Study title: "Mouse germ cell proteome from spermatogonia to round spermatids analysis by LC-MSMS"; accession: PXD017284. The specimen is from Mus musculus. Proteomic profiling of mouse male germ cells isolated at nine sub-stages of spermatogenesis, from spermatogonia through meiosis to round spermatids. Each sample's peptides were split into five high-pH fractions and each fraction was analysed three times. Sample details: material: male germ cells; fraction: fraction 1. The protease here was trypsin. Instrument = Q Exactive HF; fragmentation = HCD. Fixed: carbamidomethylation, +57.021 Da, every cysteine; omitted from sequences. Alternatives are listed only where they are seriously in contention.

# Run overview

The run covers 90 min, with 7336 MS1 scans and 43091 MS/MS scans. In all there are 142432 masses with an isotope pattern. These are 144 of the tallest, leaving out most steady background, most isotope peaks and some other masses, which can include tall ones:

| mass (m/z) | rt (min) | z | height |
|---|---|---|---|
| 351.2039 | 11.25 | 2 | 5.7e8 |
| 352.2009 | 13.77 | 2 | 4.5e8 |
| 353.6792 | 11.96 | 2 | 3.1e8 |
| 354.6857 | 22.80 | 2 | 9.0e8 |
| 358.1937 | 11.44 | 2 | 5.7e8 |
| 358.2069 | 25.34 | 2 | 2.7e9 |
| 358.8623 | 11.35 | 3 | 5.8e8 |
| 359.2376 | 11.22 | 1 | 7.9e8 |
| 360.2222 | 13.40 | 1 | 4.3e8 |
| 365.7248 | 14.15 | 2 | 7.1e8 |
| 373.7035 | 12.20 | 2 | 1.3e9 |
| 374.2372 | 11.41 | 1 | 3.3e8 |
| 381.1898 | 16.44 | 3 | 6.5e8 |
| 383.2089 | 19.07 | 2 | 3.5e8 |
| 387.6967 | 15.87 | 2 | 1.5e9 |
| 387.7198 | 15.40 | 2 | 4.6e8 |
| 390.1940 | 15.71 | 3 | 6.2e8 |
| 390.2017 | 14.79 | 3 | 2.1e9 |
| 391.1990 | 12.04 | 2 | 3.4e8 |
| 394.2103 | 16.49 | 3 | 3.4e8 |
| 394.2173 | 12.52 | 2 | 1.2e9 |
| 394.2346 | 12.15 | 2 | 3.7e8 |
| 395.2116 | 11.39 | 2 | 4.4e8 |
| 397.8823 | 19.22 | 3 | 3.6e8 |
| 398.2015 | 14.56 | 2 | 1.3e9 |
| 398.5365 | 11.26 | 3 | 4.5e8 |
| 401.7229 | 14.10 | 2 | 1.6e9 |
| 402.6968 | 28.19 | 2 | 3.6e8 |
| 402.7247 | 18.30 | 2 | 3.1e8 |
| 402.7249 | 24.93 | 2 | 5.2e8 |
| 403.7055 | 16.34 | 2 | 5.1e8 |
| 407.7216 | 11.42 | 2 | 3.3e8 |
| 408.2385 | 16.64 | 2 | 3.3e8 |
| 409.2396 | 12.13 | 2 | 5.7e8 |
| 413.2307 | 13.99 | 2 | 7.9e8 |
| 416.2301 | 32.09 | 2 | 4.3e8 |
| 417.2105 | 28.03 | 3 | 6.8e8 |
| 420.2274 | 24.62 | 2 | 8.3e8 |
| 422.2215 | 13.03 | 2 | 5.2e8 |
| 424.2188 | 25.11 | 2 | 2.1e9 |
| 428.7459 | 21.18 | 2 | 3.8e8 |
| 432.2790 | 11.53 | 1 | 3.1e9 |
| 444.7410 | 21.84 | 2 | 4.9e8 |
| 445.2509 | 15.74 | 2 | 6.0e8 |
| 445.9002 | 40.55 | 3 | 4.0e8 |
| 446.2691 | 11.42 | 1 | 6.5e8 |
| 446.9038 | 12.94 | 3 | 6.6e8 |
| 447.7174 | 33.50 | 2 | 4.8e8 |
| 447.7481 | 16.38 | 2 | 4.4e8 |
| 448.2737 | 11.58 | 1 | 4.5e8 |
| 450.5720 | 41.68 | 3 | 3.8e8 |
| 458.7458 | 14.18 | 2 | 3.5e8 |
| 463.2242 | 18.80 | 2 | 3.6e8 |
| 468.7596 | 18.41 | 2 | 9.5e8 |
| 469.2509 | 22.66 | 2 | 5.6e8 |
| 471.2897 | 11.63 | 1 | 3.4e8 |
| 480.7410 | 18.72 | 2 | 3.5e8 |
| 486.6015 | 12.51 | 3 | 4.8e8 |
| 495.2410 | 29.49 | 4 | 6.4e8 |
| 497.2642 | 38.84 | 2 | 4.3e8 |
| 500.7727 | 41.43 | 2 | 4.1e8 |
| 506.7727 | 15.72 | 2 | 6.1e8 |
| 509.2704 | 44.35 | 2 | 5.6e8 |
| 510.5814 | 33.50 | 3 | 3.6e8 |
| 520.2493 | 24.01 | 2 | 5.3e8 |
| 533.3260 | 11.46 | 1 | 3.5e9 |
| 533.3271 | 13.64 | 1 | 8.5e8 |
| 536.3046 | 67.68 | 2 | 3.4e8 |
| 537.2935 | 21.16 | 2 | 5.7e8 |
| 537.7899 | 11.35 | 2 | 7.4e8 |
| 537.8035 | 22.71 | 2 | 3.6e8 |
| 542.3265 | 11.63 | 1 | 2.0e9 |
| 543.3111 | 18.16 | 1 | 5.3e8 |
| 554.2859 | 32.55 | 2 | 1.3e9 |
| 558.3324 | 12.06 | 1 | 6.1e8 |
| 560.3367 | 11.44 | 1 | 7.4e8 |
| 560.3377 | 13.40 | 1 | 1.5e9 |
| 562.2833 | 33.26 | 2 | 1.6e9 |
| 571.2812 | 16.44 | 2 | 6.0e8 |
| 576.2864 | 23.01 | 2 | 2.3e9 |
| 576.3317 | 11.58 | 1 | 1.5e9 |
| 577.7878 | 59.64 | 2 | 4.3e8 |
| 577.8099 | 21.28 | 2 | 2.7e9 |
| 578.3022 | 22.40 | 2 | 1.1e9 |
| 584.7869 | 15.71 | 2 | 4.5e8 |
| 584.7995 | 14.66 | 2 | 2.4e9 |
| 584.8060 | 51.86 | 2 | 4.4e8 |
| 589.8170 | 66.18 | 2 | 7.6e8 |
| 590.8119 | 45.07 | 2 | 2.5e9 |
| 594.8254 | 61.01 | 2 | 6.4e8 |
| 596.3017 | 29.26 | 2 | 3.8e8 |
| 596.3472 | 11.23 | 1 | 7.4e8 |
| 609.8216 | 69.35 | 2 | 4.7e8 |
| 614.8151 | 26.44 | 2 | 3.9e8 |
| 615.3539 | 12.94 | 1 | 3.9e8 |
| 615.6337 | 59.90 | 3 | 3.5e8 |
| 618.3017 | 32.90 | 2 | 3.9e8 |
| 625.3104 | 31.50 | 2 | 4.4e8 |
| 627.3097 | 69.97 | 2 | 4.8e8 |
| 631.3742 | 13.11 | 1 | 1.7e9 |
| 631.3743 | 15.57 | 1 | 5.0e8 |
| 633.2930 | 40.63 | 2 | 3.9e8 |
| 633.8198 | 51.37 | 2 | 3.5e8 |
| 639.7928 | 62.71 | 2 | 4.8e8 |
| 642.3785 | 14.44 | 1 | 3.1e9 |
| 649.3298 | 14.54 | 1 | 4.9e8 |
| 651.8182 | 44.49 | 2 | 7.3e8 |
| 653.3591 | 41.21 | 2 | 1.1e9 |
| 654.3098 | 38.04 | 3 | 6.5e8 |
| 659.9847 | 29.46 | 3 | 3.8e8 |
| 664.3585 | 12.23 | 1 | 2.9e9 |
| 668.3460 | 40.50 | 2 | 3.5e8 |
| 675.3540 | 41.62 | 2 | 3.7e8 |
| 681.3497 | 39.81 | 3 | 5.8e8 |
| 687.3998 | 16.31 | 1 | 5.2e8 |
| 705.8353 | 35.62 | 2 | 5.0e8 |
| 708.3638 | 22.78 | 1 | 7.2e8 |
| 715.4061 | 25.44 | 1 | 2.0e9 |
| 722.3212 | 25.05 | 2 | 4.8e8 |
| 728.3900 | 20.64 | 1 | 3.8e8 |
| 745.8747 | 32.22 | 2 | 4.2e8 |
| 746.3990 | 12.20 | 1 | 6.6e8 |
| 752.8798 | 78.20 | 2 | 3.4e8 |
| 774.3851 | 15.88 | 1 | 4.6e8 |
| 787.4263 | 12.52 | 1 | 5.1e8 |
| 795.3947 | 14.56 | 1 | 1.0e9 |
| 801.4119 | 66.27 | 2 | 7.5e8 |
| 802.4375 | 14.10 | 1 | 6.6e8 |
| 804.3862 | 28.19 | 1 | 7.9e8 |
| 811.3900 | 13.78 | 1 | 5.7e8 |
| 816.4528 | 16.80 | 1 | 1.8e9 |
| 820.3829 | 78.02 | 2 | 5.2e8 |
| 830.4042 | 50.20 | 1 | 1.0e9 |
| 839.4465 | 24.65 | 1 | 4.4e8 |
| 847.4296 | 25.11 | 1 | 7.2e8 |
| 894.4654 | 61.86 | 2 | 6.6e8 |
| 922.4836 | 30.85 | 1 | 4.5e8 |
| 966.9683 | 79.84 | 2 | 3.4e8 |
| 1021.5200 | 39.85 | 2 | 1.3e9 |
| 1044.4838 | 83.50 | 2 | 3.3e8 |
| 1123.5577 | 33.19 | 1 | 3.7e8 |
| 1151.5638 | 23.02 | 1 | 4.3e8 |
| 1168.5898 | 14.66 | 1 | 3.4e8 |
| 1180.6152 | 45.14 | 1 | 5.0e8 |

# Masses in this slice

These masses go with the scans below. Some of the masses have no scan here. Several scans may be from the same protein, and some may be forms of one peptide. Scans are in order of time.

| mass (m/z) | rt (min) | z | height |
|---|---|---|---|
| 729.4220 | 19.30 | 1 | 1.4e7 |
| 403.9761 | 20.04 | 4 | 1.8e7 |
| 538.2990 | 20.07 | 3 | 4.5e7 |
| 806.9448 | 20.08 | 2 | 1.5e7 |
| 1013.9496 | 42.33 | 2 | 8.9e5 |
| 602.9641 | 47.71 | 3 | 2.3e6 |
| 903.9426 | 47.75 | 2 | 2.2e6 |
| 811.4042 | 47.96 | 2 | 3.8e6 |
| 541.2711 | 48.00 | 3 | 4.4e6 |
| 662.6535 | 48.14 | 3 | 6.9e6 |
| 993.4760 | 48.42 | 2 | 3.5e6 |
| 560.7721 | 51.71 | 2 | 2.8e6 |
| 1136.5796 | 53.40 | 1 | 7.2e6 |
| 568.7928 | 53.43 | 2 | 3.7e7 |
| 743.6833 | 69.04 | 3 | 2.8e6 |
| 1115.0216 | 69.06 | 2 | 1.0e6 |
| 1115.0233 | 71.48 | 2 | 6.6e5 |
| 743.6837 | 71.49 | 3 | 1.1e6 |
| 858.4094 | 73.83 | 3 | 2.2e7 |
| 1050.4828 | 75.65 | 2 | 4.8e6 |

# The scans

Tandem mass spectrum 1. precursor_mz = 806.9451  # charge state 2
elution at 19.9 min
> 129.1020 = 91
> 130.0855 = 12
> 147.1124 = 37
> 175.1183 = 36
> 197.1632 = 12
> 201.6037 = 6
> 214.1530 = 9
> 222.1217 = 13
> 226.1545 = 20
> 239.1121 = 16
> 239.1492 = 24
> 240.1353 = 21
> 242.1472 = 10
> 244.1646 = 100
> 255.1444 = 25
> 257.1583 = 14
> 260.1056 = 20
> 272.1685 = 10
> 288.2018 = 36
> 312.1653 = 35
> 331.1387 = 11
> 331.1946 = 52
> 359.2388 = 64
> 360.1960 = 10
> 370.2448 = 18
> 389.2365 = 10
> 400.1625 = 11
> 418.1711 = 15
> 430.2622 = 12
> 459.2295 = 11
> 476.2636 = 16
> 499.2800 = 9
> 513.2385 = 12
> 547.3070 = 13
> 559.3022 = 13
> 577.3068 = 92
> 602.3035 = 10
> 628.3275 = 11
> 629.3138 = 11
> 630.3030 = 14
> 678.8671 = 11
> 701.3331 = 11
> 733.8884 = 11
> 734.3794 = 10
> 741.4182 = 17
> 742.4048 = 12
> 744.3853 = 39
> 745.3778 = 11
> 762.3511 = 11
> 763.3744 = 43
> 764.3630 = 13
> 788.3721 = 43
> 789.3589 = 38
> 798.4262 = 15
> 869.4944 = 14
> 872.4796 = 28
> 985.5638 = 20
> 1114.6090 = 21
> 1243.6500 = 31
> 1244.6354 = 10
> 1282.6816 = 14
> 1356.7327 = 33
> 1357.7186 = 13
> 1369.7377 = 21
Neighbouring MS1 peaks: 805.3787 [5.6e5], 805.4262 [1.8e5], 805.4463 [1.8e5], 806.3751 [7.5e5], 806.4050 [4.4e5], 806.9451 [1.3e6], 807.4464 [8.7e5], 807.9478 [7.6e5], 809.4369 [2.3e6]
Hits:
#1 KQIEELKGQEVSPK (99%)
Protein: Ubiquitin carboxyl-terminal hydrolase isozyme L1 (Uchl1, Q9R0P9)
Ion assignments: 129.10 (y1-H2O) | 130.09 (y1-NH3) | 147.11 (y1) | 214.15 (QI-CO internal) | 226.15 (y2-H2O) | 239.15 (b2-H2O) | 240.14 (b2-NH3) | 242.15 (QI internal) | 244.16 (y2) | 257.16 (b2) | 331.19 (y3) | 370.24 (b3) | 430.26 (y4) | 499.28 (b4) | 559.30 (y5) | 628.33 (b5) | 678.87 (y12^2) | 733.89 (b13^2) | 734.38 (y13-NH3^2) | 741.42 (b6) | 744.39 (y7) | 798.43 (precursor-NH3^2) | 869.49 (b7) | 872.48 (y8) | 985.56 (y9) | 1114.61 (y10) | 1243.65 (y11) | 1282.68 (b11) | 1356.73 (y12) | 1369.74 (b12)

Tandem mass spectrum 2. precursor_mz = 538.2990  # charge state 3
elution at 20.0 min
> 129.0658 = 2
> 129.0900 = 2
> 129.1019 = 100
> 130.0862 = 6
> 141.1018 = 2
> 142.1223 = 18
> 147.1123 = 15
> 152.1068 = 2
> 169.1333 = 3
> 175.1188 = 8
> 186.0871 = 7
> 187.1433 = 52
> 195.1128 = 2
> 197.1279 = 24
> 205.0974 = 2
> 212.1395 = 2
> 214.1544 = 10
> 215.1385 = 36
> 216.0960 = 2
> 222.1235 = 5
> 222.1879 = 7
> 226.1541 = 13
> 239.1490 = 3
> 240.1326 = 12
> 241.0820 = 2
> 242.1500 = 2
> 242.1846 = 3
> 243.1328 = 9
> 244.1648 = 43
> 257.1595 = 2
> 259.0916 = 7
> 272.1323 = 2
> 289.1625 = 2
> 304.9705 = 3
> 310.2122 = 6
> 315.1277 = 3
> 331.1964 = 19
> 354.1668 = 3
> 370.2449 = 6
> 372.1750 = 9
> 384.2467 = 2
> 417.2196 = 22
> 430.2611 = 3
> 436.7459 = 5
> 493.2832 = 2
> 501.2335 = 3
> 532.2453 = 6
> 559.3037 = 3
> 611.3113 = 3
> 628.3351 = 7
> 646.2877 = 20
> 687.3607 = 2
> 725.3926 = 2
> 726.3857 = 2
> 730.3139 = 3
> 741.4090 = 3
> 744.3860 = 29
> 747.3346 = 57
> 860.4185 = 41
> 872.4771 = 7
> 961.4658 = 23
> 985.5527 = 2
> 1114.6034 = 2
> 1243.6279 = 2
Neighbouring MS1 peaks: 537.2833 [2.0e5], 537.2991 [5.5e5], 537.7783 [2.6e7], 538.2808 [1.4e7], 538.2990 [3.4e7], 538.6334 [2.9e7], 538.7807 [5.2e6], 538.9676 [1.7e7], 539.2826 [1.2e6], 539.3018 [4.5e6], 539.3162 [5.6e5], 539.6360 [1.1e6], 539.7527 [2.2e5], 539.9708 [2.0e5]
The same neutral mass as scan 1, at another charge and at about the same time. Recurring here: scan 1's y3, y4, y5, y7, y8, y9, y10 and y11.
Hits:
#1 KQIEELKGQEVSPK (99%)
Protein: Ubiquitin carboxyl-terminal hydrolase isozyme L1 (Uchl1, Q9R0P9)
Ion assignments: 129.10 (y1-H2O) | 130.09 (y1-NH3) | 147.11 (y1) | 226.15 (y2-H2O) | 239.15 (b2-H2O) | 240.13 (b2-NH3) | 244.16 (y2) | 257.16 (b2) | 315.13 (GQE internal) | 331.20 (y3) | 354.17 (IEE-H2O internal) | 370.24 (b3) | 372.18 (IEE internal) | 430.26 (y4) | 436.75 (y8^2) | 493.28 (y9^2) | 559.30 (y5) | 611.31 (b5-NH3) | 628.34 (b5) | 687.36 (y6) | 726.39 (y7-H2O) | 741.41 (b6) | 744.39 (y7) | 872.48 (y8) | 985.55 (y9) | 1114.60 (y10) | 1243.63 (y11)

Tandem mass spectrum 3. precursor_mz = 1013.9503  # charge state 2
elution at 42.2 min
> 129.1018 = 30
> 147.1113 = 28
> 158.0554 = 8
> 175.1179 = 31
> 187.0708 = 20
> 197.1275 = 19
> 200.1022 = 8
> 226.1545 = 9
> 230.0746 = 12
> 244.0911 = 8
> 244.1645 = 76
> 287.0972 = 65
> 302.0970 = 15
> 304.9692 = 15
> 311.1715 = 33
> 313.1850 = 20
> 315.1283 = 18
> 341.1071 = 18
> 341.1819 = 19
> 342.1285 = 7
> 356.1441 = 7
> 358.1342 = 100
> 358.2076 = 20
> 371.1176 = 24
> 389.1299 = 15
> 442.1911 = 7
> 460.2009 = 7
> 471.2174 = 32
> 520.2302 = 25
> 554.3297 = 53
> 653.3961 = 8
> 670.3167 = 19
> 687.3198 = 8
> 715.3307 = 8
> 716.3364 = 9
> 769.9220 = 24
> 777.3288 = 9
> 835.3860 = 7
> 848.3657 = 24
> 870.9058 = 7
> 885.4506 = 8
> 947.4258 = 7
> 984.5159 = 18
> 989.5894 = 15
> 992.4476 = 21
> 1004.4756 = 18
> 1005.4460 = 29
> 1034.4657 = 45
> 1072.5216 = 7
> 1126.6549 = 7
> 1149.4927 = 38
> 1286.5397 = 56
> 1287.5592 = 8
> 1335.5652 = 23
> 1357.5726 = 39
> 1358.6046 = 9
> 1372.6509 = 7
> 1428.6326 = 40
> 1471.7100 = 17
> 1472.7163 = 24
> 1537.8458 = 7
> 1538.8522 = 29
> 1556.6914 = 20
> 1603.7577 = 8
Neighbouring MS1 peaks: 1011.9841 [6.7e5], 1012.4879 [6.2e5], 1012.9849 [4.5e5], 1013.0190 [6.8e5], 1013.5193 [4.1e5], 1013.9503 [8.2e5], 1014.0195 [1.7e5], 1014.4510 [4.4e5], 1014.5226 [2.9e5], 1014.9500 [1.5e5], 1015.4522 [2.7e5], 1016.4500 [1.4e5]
Hits:
#1 [+43.0058]-NEAIQAAHDSVAQEGQCR (90%)
Protein: Ubiquitin carboxyl-terminal hydrolase isozyme L1 (Uchl1, Q9R0P9)
Ion assignments: 158.06 (b1) | 175.12 (y1) | 187.07 (EG internal) | 200.10 (QA internal) | 287.10 (b2) | 313.19 (AIQ internal) | 315.13 (QEG internal) | 341.11 (b3-NH3) | 358.13 (b3) | 471.22 (b4) | 520.23 (y4) | 670.32 (b6) | 777.33 (y6) | 835.39 (y15^2) | 848.37 (y7) | 870.91 (y16^2) | 947.43 (y8) | 1005.45 (precursor-NH3^2) | 1034.47 (y9) | 1149.49 (y10) | 1286.54 (y11) | 1357.57 (y12) | 1428.63 (y13) | 1556.69 (y14)

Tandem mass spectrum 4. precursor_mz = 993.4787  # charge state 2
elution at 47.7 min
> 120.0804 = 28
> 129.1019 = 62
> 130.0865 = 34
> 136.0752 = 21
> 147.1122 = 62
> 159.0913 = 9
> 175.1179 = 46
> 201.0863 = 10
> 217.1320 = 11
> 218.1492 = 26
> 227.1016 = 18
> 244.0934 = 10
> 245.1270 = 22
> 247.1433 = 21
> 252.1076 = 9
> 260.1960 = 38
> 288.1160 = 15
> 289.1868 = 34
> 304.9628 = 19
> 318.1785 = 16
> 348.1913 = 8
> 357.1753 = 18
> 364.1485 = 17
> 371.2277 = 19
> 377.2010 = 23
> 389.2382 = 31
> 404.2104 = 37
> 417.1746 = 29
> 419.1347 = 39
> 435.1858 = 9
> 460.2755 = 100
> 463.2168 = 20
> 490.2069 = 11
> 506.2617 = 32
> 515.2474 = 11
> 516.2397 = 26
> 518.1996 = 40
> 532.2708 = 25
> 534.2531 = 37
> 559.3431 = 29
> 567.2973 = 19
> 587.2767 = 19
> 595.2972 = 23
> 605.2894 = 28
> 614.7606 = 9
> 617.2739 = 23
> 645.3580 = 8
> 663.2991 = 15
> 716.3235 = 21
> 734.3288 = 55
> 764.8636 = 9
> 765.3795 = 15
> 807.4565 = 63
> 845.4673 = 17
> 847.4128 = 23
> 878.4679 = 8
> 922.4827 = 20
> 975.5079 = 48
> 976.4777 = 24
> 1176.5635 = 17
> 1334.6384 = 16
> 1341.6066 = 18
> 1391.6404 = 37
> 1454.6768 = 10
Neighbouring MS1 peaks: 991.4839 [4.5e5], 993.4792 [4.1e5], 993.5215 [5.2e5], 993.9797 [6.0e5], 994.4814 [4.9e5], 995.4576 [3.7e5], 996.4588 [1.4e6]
Hits:
#1 FPVNHGASSEDSLLQDAAK (99%)
Protein: Ubiquitin carboxyl-terminal hydrolase isozyme L1 (Uchl1, Q9R0P9)
Ion assignments: 120.08 (immonium F) | 129.10 (y1-H2O) | 130.09 (y1-NH3) | 147.11 (y1) | 217.13 (a2) | 218.15 (y2) | 245.13 (b2) | 289.19 (y3) | 357.18 (LQD internal) | 404.21 (y4) | 515.25 (y5-NH3) | 532.27 (y5) | 567.30 (a5) | 595.30 (b5) | 614.76 (b12^2) | 645.36 (y6) | 764.86 (y15^2) | 845.47 (y8) | 1176.56 (y11) | 1334.64 (y13) | 1341.61 (b13) | 1391.64 (y14) | 1454.68 (b14)

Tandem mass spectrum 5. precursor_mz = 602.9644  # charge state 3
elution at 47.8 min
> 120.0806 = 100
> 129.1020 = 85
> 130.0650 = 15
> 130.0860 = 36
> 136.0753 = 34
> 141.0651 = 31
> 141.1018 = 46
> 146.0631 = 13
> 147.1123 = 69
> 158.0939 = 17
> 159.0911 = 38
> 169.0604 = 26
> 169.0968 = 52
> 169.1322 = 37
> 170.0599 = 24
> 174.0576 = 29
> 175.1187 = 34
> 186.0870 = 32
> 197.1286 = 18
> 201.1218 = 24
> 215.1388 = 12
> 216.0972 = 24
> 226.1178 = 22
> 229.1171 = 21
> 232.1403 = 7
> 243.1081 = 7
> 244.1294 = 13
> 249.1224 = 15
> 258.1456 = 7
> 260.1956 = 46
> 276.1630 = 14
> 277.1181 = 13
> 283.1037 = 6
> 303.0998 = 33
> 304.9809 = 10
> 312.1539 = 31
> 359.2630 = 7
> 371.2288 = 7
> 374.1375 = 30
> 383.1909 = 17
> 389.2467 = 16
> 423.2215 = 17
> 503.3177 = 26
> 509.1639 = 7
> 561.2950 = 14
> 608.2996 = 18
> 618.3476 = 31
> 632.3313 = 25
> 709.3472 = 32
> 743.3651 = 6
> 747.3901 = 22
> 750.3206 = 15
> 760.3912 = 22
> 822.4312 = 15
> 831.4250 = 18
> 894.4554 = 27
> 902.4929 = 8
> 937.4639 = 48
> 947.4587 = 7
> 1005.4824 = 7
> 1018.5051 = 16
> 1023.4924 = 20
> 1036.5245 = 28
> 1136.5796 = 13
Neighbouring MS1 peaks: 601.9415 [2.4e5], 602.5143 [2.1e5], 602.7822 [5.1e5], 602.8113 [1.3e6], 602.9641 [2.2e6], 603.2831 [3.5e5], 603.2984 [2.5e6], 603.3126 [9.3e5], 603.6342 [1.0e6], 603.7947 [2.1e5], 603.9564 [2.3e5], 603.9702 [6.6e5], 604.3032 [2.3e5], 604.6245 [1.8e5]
Hits:
#1 ANNQDKLEFEDGSVLK (99%)
Protein: Ubiquitin carboxyl-terminal hydrolase isozyme L1 (Uchl1, Q9R0P9)
Ion assignments: 120.08 (immonium F) | 129.10 (y1-H2O) | 130.09 (y1-NH3) | 147.11 (y1) | 158.09 (a2) | 169.06 (b2-NH3) | 186.09 (b2) | 215.14 (y4-NH3^2) | 226.12 (GSV-H2O internal) | 244.13 (GSV internal) | 260.20 (y2) | 283.10 (b3-NH3) | 359.26 (y3) | 371.23 (KLE internal) | 503.32 (y5) | 618.35 (y6) | 747.39 (y7) | 894.46 (y8) | 1005.48 (y9-H2O) | 1023.49 (y9) | 1136.58 (y10)

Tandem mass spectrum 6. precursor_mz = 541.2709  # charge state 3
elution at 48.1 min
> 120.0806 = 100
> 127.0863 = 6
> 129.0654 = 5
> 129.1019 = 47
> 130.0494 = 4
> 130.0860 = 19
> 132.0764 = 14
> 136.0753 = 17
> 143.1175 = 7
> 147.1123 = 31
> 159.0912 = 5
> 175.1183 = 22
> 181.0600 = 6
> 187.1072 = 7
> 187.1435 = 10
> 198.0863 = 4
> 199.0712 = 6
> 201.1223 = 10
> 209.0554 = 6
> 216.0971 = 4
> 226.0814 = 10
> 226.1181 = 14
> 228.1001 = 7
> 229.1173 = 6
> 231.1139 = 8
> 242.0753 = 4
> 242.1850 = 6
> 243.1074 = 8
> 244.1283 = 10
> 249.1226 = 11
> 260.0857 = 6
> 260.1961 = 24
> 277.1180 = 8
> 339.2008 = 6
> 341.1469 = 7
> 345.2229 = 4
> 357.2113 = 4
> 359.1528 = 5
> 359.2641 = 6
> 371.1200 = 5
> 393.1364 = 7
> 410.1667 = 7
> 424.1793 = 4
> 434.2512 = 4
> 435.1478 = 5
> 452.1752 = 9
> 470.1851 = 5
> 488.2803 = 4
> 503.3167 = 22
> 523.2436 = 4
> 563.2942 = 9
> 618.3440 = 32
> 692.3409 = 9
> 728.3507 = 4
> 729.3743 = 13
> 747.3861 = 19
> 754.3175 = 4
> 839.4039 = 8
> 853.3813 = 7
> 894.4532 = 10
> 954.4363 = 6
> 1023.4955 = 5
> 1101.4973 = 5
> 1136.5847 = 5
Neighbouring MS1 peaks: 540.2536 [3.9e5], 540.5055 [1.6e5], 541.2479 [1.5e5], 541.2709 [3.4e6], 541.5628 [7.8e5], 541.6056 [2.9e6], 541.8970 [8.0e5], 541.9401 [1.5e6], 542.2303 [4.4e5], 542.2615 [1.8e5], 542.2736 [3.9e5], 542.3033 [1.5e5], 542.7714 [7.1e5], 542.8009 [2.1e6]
Against scan 5, the neutral mass is about 185.08 Da lighter. Recurring here: that scan's y2, y3, y5, y6, y7, y8, y9 and y10.
Hits:
#1 NQDKLEFEDGSVLK (99%)
Protein: Ubiquitin carboxyl-terminal hydrolase isozyme L1 (Uchl1, Q9R0P9)
Ion assignments: 120.08 (immonium F) | 129.10 (y1-H2O) | 130.09 (y1-NH3) | 147.11 (y1) | 187.11 (SV internal) | 226.08 (b2-NH3) | 242.08 (DGS-H2O internal) | 242.19 (y2-H2O) | 243.11 (b2) | 244.13 (DK internal) | 249.12 (EF-CO internal) | 260.09 (DGS internal) | 260.20 (y2) | 277.12 (EF internal) | 357.21 (DKL internal) | 359.15 (DGSV internal) | 359.26 (y3) | 503.32 (y5) | 618.34 (y6) | 728.35 (b6) | 729.37 (y7-H2O) | 747.39 (y7) | 894.45 (y8) | 1023.50 (y9) | 1136.58 (y10)

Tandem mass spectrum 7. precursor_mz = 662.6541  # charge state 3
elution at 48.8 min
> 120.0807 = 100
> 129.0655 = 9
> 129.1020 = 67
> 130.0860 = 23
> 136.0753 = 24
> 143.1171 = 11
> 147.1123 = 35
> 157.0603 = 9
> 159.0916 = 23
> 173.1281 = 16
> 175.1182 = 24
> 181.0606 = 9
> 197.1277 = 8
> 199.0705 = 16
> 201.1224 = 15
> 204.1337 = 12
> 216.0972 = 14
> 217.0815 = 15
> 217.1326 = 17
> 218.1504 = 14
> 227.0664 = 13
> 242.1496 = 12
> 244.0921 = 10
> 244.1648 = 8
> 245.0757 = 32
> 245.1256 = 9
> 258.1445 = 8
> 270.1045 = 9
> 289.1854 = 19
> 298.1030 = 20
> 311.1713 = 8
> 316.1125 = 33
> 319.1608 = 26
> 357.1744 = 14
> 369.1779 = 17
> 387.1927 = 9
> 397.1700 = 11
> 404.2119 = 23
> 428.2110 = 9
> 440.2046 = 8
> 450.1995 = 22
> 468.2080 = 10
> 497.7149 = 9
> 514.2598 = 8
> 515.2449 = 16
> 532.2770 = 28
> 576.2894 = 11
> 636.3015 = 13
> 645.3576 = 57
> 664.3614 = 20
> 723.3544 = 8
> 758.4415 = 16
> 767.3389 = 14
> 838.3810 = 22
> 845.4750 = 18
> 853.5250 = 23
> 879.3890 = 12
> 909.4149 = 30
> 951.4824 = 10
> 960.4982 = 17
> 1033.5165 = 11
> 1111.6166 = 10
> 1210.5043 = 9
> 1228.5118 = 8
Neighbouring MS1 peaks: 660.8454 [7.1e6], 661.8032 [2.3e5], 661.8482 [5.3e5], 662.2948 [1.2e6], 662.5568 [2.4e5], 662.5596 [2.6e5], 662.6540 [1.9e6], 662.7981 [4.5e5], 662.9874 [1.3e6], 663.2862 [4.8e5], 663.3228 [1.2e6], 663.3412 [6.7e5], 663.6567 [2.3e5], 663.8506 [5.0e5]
The same neutral mass as scan 4, in a different charge state. Recurring here: scan 4's b2, y1, y2, y3, y4, y5, y6 and y8.
Hits:
#1 FPVNHGASSEDSLLQDAAK (99%)
Protein: Ubiquitin carboxyl-terminal hydrolase isozyme L1 (Uchl1, Q9R0P9)
Ion assignments: 120.08 (immonium F) | 129.10 (y1-H2O) | 130.09 (y1-NH3) | 147.11 (y1) | 201.12 (y2-NH3) | 216.10 (GAS internal) | 217.13 (a2) | 218.15 (y2) | 245.13 (b2) | 289.19 (y3) | 311.17 (PVN internal) | 357.17 (LQD internal) | 387.19 (y4-NH3) | 404.21 (y4) | 428.21 (LQDA internal) | 440.20 (b9-H2O^2) | 514.26 (y5-H2O) | 515.24 (y5-NH3) | 532.28 (y5) | 576.29 (PVNHGA internal) | 645.36 (y6) | 723.35 (b7) | 758.44 (y7) | 845.48 (y8) | 960.50 (y9) | 1210.50 (b12-H2O) | 1228.51 (b12)

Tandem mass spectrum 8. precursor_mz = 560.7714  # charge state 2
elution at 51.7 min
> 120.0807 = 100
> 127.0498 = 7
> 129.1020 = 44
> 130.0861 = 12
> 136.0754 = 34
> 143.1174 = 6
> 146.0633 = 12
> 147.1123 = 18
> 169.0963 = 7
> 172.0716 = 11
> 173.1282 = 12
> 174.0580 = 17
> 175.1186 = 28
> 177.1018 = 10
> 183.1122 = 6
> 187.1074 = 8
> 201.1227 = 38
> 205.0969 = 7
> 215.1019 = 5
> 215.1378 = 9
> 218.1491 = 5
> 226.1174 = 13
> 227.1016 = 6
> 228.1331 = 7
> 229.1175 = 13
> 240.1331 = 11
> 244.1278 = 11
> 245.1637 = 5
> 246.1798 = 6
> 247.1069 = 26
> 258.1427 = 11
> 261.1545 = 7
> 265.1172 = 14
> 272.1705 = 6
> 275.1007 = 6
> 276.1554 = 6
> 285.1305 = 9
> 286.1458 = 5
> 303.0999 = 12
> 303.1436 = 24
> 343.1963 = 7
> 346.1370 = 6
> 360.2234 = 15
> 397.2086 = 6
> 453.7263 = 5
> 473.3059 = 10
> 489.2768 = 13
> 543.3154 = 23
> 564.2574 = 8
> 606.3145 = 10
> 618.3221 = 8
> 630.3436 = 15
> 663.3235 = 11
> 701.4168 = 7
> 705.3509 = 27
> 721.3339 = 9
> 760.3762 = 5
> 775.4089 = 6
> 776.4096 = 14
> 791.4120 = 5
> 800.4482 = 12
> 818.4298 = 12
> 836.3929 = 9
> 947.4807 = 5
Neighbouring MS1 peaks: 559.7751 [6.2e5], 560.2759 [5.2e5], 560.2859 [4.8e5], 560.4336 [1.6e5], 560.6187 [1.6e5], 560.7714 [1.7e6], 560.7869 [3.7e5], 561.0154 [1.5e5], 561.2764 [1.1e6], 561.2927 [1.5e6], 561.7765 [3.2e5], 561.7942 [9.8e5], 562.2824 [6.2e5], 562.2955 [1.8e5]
Hits:
#1 VDDKVNFHF (80%)
Protein: Ubiquitin carboxyl-terminal hydrolase isozyme L1 (Uchl1, Q9R0P9), if the peptide is right
Ion assignments: 120.08 (immonium F) | 187.11 (a2) | 215.10 (b2) | 303.14 (y2) | 453.73 (y7^2) | 564.26 (y4) | 663.32 (y5) | 791.41 (y6)

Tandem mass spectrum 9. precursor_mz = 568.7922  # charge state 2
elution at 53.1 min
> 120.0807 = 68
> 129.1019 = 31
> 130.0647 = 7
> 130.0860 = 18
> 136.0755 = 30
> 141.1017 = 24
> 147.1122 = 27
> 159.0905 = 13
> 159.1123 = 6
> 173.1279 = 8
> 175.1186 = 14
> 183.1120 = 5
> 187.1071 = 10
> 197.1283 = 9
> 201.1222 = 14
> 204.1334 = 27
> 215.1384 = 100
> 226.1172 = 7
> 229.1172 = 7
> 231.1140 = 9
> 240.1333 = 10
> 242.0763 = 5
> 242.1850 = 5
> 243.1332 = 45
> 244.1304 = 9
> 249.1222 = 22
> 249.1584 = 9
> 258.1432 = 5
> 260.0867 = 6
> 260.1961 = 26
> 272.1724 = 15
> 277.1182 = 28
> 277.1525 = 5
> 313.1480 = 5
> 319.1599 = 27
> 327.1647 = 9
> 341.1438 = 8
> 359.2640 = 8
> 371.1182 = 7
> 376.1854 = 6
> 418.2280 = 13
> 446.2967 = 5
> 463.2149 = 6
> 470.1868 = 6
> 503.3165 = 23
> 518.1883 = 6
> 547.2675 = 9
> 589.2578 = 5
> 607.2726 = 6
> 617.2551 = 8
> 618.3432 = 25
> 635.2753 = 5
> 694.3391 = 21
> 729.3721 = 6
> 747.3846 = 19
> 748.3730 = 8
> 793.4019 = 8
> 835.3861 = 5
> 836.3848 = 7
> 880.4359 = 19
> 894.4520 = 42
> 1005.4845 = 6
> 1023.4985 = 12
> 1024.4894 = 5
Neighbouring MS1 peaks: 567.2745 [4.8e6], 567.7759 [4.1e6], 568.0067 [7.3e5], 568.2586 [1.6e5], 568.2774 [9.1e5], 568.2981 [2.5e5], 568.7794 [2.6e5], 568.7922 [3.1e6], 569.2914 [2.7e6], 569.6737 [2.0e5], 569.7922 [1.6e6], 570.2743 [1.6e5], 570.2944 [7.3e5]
Against scan 6, the neutral mass is about 485.22 Da lighter. Recurring here: that scan's y1, y2, y3, y5, y6, y7, y8 and y9. Moved by the same mass: that scan's b6 to 243.13 (b2 here).
Hits:
#1 LEFEDGSVLK (99%)
Protein: Ubiquitin carboxyl-terminal hydrolase isozyme L1 (Uchl1, Q9R0P9)
Ion assignments: 120.08 (immonium F) | 129.10 (y1-H2O) | 130.09 (y1-NH3) | 147.11 (y1) | 159.11 (SV-CO internal) | 187.11 (SV internal) | 215.14 (a2) | 226.12 (GSV-H2O internal) | 242.08 (DGS-H2O internal) | 242.19 (y2-H2O) | 243.13 (b2) | 244.13 (GSV internal) | 249.12 (EF-CO internal) | 260.09 (DGS internal) | 260.20 (y2) | 277.12 (EF internal) | 359.26 (y3) | 446.30 (y4) | 503.32 (y5) | 618.34 (y6) | 729.37 (y7-H2O) | 747.38 (y7) | 894.45 (y8) | 1005.48 (y9-H2O) | 1023.50 (y9)

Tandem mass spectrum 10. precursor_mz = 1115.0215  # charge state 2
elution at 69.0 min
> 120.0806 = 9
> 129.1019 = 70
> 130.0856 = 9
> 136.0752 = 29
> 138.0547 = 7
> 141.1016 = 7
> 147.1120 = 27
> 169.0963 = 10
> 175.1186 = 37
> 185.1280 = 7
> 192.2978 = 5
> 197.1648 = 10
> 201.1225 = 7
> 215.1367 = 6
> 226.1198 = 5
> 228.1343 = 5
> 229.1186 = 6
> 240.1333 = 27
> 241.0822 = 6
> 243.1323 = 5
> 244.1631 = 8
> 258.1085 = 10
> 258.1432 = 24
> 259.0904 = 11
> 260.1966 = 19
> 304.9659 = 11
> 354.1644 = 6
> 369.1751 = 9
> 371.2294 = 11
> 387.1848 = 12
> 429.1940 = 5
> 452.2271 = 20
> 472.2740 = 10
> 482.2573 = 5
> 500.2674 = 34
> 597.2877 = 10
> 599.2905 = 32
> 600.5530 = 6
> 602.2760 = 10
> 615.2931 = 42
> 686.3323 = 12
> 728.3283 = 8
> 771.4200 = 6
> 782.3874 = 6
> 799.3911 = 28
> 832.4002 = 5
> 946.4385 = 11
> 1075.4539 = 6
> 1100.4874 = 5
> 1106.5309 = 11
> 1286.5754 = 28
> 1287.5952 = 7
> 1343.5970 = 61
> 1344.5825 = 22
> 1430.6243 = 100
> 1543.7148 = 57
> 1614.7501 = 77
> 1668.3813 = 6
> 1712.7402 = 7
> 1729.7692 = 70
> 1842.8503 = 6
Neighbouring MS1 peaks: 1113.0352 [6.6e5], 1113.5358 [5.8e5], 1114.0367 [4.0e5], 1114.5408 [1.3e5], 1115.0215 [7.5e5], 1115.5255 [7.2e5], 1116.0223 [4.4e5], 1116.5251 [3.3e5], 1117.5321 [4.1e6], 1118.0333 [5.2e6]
Hits:
#1 KEELN[+0.9840]AISGPNEFAEFYNR (99%)
Protein: Splicing factor 3A subunit 3 (Sf3a3, Q9D554)
Ion assignments: 120.08 (immonium F) | 136.08 (immonium Y) | 175.12 (y1) | 185.13 (AI internal) | 201.12 (IS internal) | 215.14 (EL-CO internal) | 229.12 (LN[+0.9840] internal) | 240.13 (b2-H2O) | 241.08 (EE-H2O internal) | 243.13 (EL internal) | 258.14 (b2) | 259.09 (EE internal) | 369.18 (b3-H2O) | 387.18 (b3) | 429.19 (ELN[+0.9840]A internal) | 452.23 (y3) | 472.27 (a4) | 482.26 (b4-H2O) | 500.27 (b4) | 597.29 (b5-H2O) | 599.29 (y4) | 615.29 (b5) | 686.33 (b6) | 728.33 (y5) | 782.39 (b7-NH3) | 946.44 (y7) | 1286.58 (y10) | 1343.60 (y11) | 1430.62 (y12) | 1543.71 (y13) | 1614.75 (y14) | 1712.74 (y15-NH3) | 1729.77 (y15) | 1842.85 (y16)

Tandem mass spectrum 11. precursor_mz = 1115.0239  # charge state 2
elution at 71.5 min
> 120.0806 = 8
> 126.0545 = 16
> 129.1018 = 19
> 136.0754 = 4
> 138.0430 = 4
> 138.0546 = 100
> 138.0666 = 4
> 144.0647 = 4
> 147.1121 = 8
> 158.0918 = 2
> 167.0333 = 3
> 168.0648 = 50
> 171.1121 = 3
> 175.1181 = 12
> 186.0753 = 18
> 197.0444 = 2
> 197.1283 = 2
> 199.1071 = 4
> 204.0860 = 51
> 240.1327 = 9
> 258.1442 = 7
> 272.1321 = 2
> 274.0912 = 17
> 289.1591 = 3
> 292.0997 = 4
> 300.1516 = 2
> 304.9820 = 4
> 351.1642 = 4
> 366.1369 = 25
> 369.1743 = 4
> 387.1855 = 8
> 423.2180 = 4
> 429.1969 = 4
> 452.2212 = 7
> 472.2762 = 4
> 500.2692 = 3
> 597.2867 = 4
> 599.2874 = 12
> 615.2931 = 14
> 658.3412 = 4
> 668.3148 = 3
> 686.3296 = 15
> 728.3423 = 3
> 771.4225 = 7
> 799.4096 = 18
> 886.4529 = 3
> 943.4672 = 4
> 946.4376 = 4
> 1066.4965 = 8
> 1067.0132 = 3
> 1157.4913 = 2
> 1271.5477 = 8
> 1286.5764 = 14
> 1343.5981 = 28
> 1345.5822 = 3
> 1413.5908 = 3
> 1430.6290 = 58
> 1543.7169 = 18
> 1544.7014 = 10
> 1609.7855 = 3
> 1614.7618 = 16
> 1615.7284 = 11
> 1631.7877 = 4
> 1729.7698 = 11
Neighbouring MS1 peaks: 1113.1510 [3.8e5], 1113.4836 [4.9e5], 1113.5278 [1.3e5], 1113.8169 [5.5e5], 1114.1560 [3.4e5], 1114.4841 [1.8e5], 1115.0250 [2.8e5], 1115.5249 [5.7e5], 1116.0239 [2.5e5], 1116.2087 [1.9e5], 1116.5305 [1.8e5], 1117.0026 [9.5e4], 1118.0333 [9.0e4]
The same precursor as scan 10, but 2 min later. Recurring here: scan 10's y5, y7, y10, y11, y12, y13, y14 and y15.
Hits:
#1 KEELN[+0.9840]AISGPNEFAEFYNR (99%)
Protein: Splicing factor 3A subunit 3 (Sf3a3, Q9D554)
Ion assignments: 120.08 (immonium F) | 136.08 (immonium Y) | 158.09 (y1-NH3) | 175.12 (y1) | 240.13 (b2-H2O) | 258.14 (b2) | 272.13 (y2-NH3) | 289.16 (y2) | 300.15 (LN[+0.9840]A internal) | 369.17 (b3-H2O) | 387.19 (b3) | 429.20 (ELN[+0.9840]A internal) | 452.22 (y3) | 472.28 (a4) | 500.27 (b4) | 597.29 (b5-H2O) | 599.29 (y4) | 615.29 (b5) | 658.34 (a6) | 668.31 (b6-H2O) | 686.33 (b6) | 728.34 (y5) | 771.42 (a7) | 799.41 (b7) | 886.45 (b8) | 943.47 (b9) | 946.44 (y7) | 1286.58 (y10) | 1343.60 (y11) | 1413.59 (y12-NH3) | 1430.63 (y12) | 1543.72 (y13) | 1614.76 (y14) | 1729.77 (y15)

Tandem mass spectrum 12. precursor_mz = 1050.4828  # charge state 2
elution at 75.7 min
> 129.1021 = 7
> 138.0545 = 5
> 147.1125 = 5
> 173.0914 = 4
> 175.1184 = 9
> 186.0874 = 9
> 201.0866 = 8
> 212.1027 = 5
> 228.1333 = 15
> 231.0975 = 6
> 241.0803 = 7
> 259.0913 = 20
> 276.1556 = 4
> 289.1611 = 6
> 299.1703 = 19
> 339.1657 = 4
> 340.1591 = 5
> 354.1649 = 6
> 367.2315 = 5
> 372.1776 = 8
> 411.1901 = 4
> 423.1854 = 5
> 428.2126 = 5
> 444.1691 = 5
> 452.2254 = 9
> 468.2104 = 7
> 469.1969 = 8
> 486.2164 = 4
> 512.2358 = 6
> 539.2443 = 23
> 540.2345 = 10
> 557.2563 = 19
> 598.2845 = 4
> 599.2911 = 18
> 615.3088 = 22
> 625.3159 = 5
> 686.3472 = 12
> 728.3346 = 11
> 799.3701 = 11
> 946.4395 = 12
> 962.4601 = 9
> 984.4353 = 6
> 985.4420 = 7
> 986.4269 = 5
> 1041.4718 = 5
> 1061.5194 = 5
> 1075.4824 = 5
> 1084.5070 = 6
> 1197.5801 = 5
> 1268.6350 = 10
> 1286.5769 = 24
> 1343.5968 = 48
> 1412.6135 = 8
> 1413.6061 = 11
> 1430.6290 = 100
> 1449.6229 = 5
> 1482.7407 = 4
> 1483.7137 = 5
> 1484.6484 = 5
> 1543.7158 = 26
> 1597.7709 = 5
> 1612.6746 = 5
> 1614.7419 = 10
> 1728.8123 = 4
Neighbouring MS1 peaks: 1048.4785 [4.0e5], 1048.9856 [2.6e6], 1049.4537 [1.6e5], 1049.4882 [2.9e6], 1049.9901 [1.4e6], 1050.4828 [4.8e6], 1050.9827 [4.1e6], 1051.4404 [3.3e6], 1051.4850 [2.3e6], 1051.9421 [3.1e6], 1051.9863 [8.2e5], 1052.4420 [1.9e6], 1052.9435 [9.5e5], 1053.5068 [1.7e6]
Against scan 10, this peptide measures about 129.08 Da lighter. Shared peaks include scan 10's y4, y5, y7, y10, y11, y12, y13 and y14. Shifted by that mass: that scan's b5 to 486.22 (b4 here), b6 to 557.26 (b5 here).
Hits:
#1 EELNAISGPNEFAEFYNR (99%)
Protein: Splicing factor 3A subunit 3 (Sf3a3, Q9D554)
Ion assignments: 173.09 (AE-CO internal) | 175.12 (y1) | 186.09 (NA internal) | 201.09 (AE internal) | 212.10 (PN internal) | 228.13 (LN internal) | 231.10 (a2) | 241.08 (b2-H2O) | 259.09 (b2) | 289.16 (y2) | 299.17 (LNA internal) | 354.16 (b3-H2O) | 372.18 (b3) | 428.21 (ELNA internal) | 452.23 (y3) | 468.21 (b4-H2O) | 469.20 (b4-NH3) | 486.22 (b4) | 539.24 (b5-H2O) | 540.23 (b5-NH3) | 557.26 (b5) | 599.29 (y4) | 728.33 (y5) | 799.37 (y6) | 946.44 (y7) | 1041.47 (precursor-H2O^2) | 1075.48 (y8) | 1286.58 (y10) | 1343.60 (y11) | 1412.61 (y12-H2O) | 1413.61 (y12-NH3) | 1430.63 (y12) | 1484.65 (b14-NH3) | 1543.72 (y13) | 1614.74 (y14)

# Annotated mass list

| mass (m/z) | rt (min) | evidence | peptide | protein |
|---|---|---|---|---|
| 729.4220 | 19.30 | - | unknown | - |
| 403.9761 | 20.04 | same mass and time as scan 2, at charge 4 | KQIEELKGQEVSPK | Uchl1 |
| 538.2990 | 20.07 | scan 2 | KQIEELKGQEVSPK | Uchl1 |
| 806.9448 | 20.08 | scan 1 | KQIEELKGQEVSPK | Uchl1 |
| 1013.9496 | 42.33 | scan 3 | [+43.0058]-NEAIQAAHDSVAQEGQCR | Uchl1 |
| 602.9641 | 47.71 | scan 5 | ANNQDKLEFEDGSVLK | Uchl1 |
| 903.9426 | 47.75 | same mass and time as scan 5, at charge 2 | ANNQDKLEFEDGSVLK | Uchl1 |
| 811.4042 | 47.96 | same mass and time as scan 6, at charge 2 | NQDKLEFEDGSVLK | Uchl1 |
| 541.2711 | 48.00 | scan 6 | NQDKLEFEDGSVLK | Uchl1 |
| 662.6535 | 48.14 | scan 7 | FPVNHGASSEDSLLQDAAK | Uchl1 |
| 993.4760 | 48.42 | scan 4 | FPVNHGASSEDSLLQDAAK | Uchl1 |
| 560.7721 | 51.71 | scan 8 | VDDKVNFHF (uncertain) | Uchl1, if the peptide is right |
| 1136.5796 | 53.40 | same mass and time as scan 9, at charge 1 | LEFEDGSVLK | Uchl1 |
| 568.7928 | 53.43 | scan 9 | LEFEDGSVLK | Uchl1 |
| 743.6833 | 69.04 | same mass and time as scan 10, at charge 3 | KEELN[+0.9840]AISGPNEFAEFYNR | Sf3a3 |
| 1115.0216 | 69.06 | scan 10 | KEELN[+0.9840]AISGPNEFAEFYNR | Sf3a3 |
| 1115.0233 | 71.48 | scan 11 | KEELN[+0.9840]AISGPNEFAEFYNR | Sf3a3 |
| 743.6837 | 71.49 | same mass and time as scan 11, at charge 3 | KEELN[+0.9840]AISGPNEFAEFYNR | Sf3a3 |
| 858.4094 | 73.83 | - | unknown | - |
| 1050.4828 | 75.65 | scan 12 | EELNAISGPNEFAEFYNR | Sf3a3 |

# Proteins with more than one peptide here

- Scans 1, 2, 3, 4, 5, 6, 7 and 9: 6 peptides of Ubiquitin carboxyl-terminal hydrolase isozyme L1 (Uchl1, Q9R0P9). These scans cover residues 65-78, 100-115, 136-153 and 181-199 of its 223 residues. Scan 8 may belong here too.
- Scans 10, 11 and 12: 2 peptides of Splicing factor 3A subunit 3 (Sf3a3, Q9D554). These scans cover residues 69-87 of its 501 residues.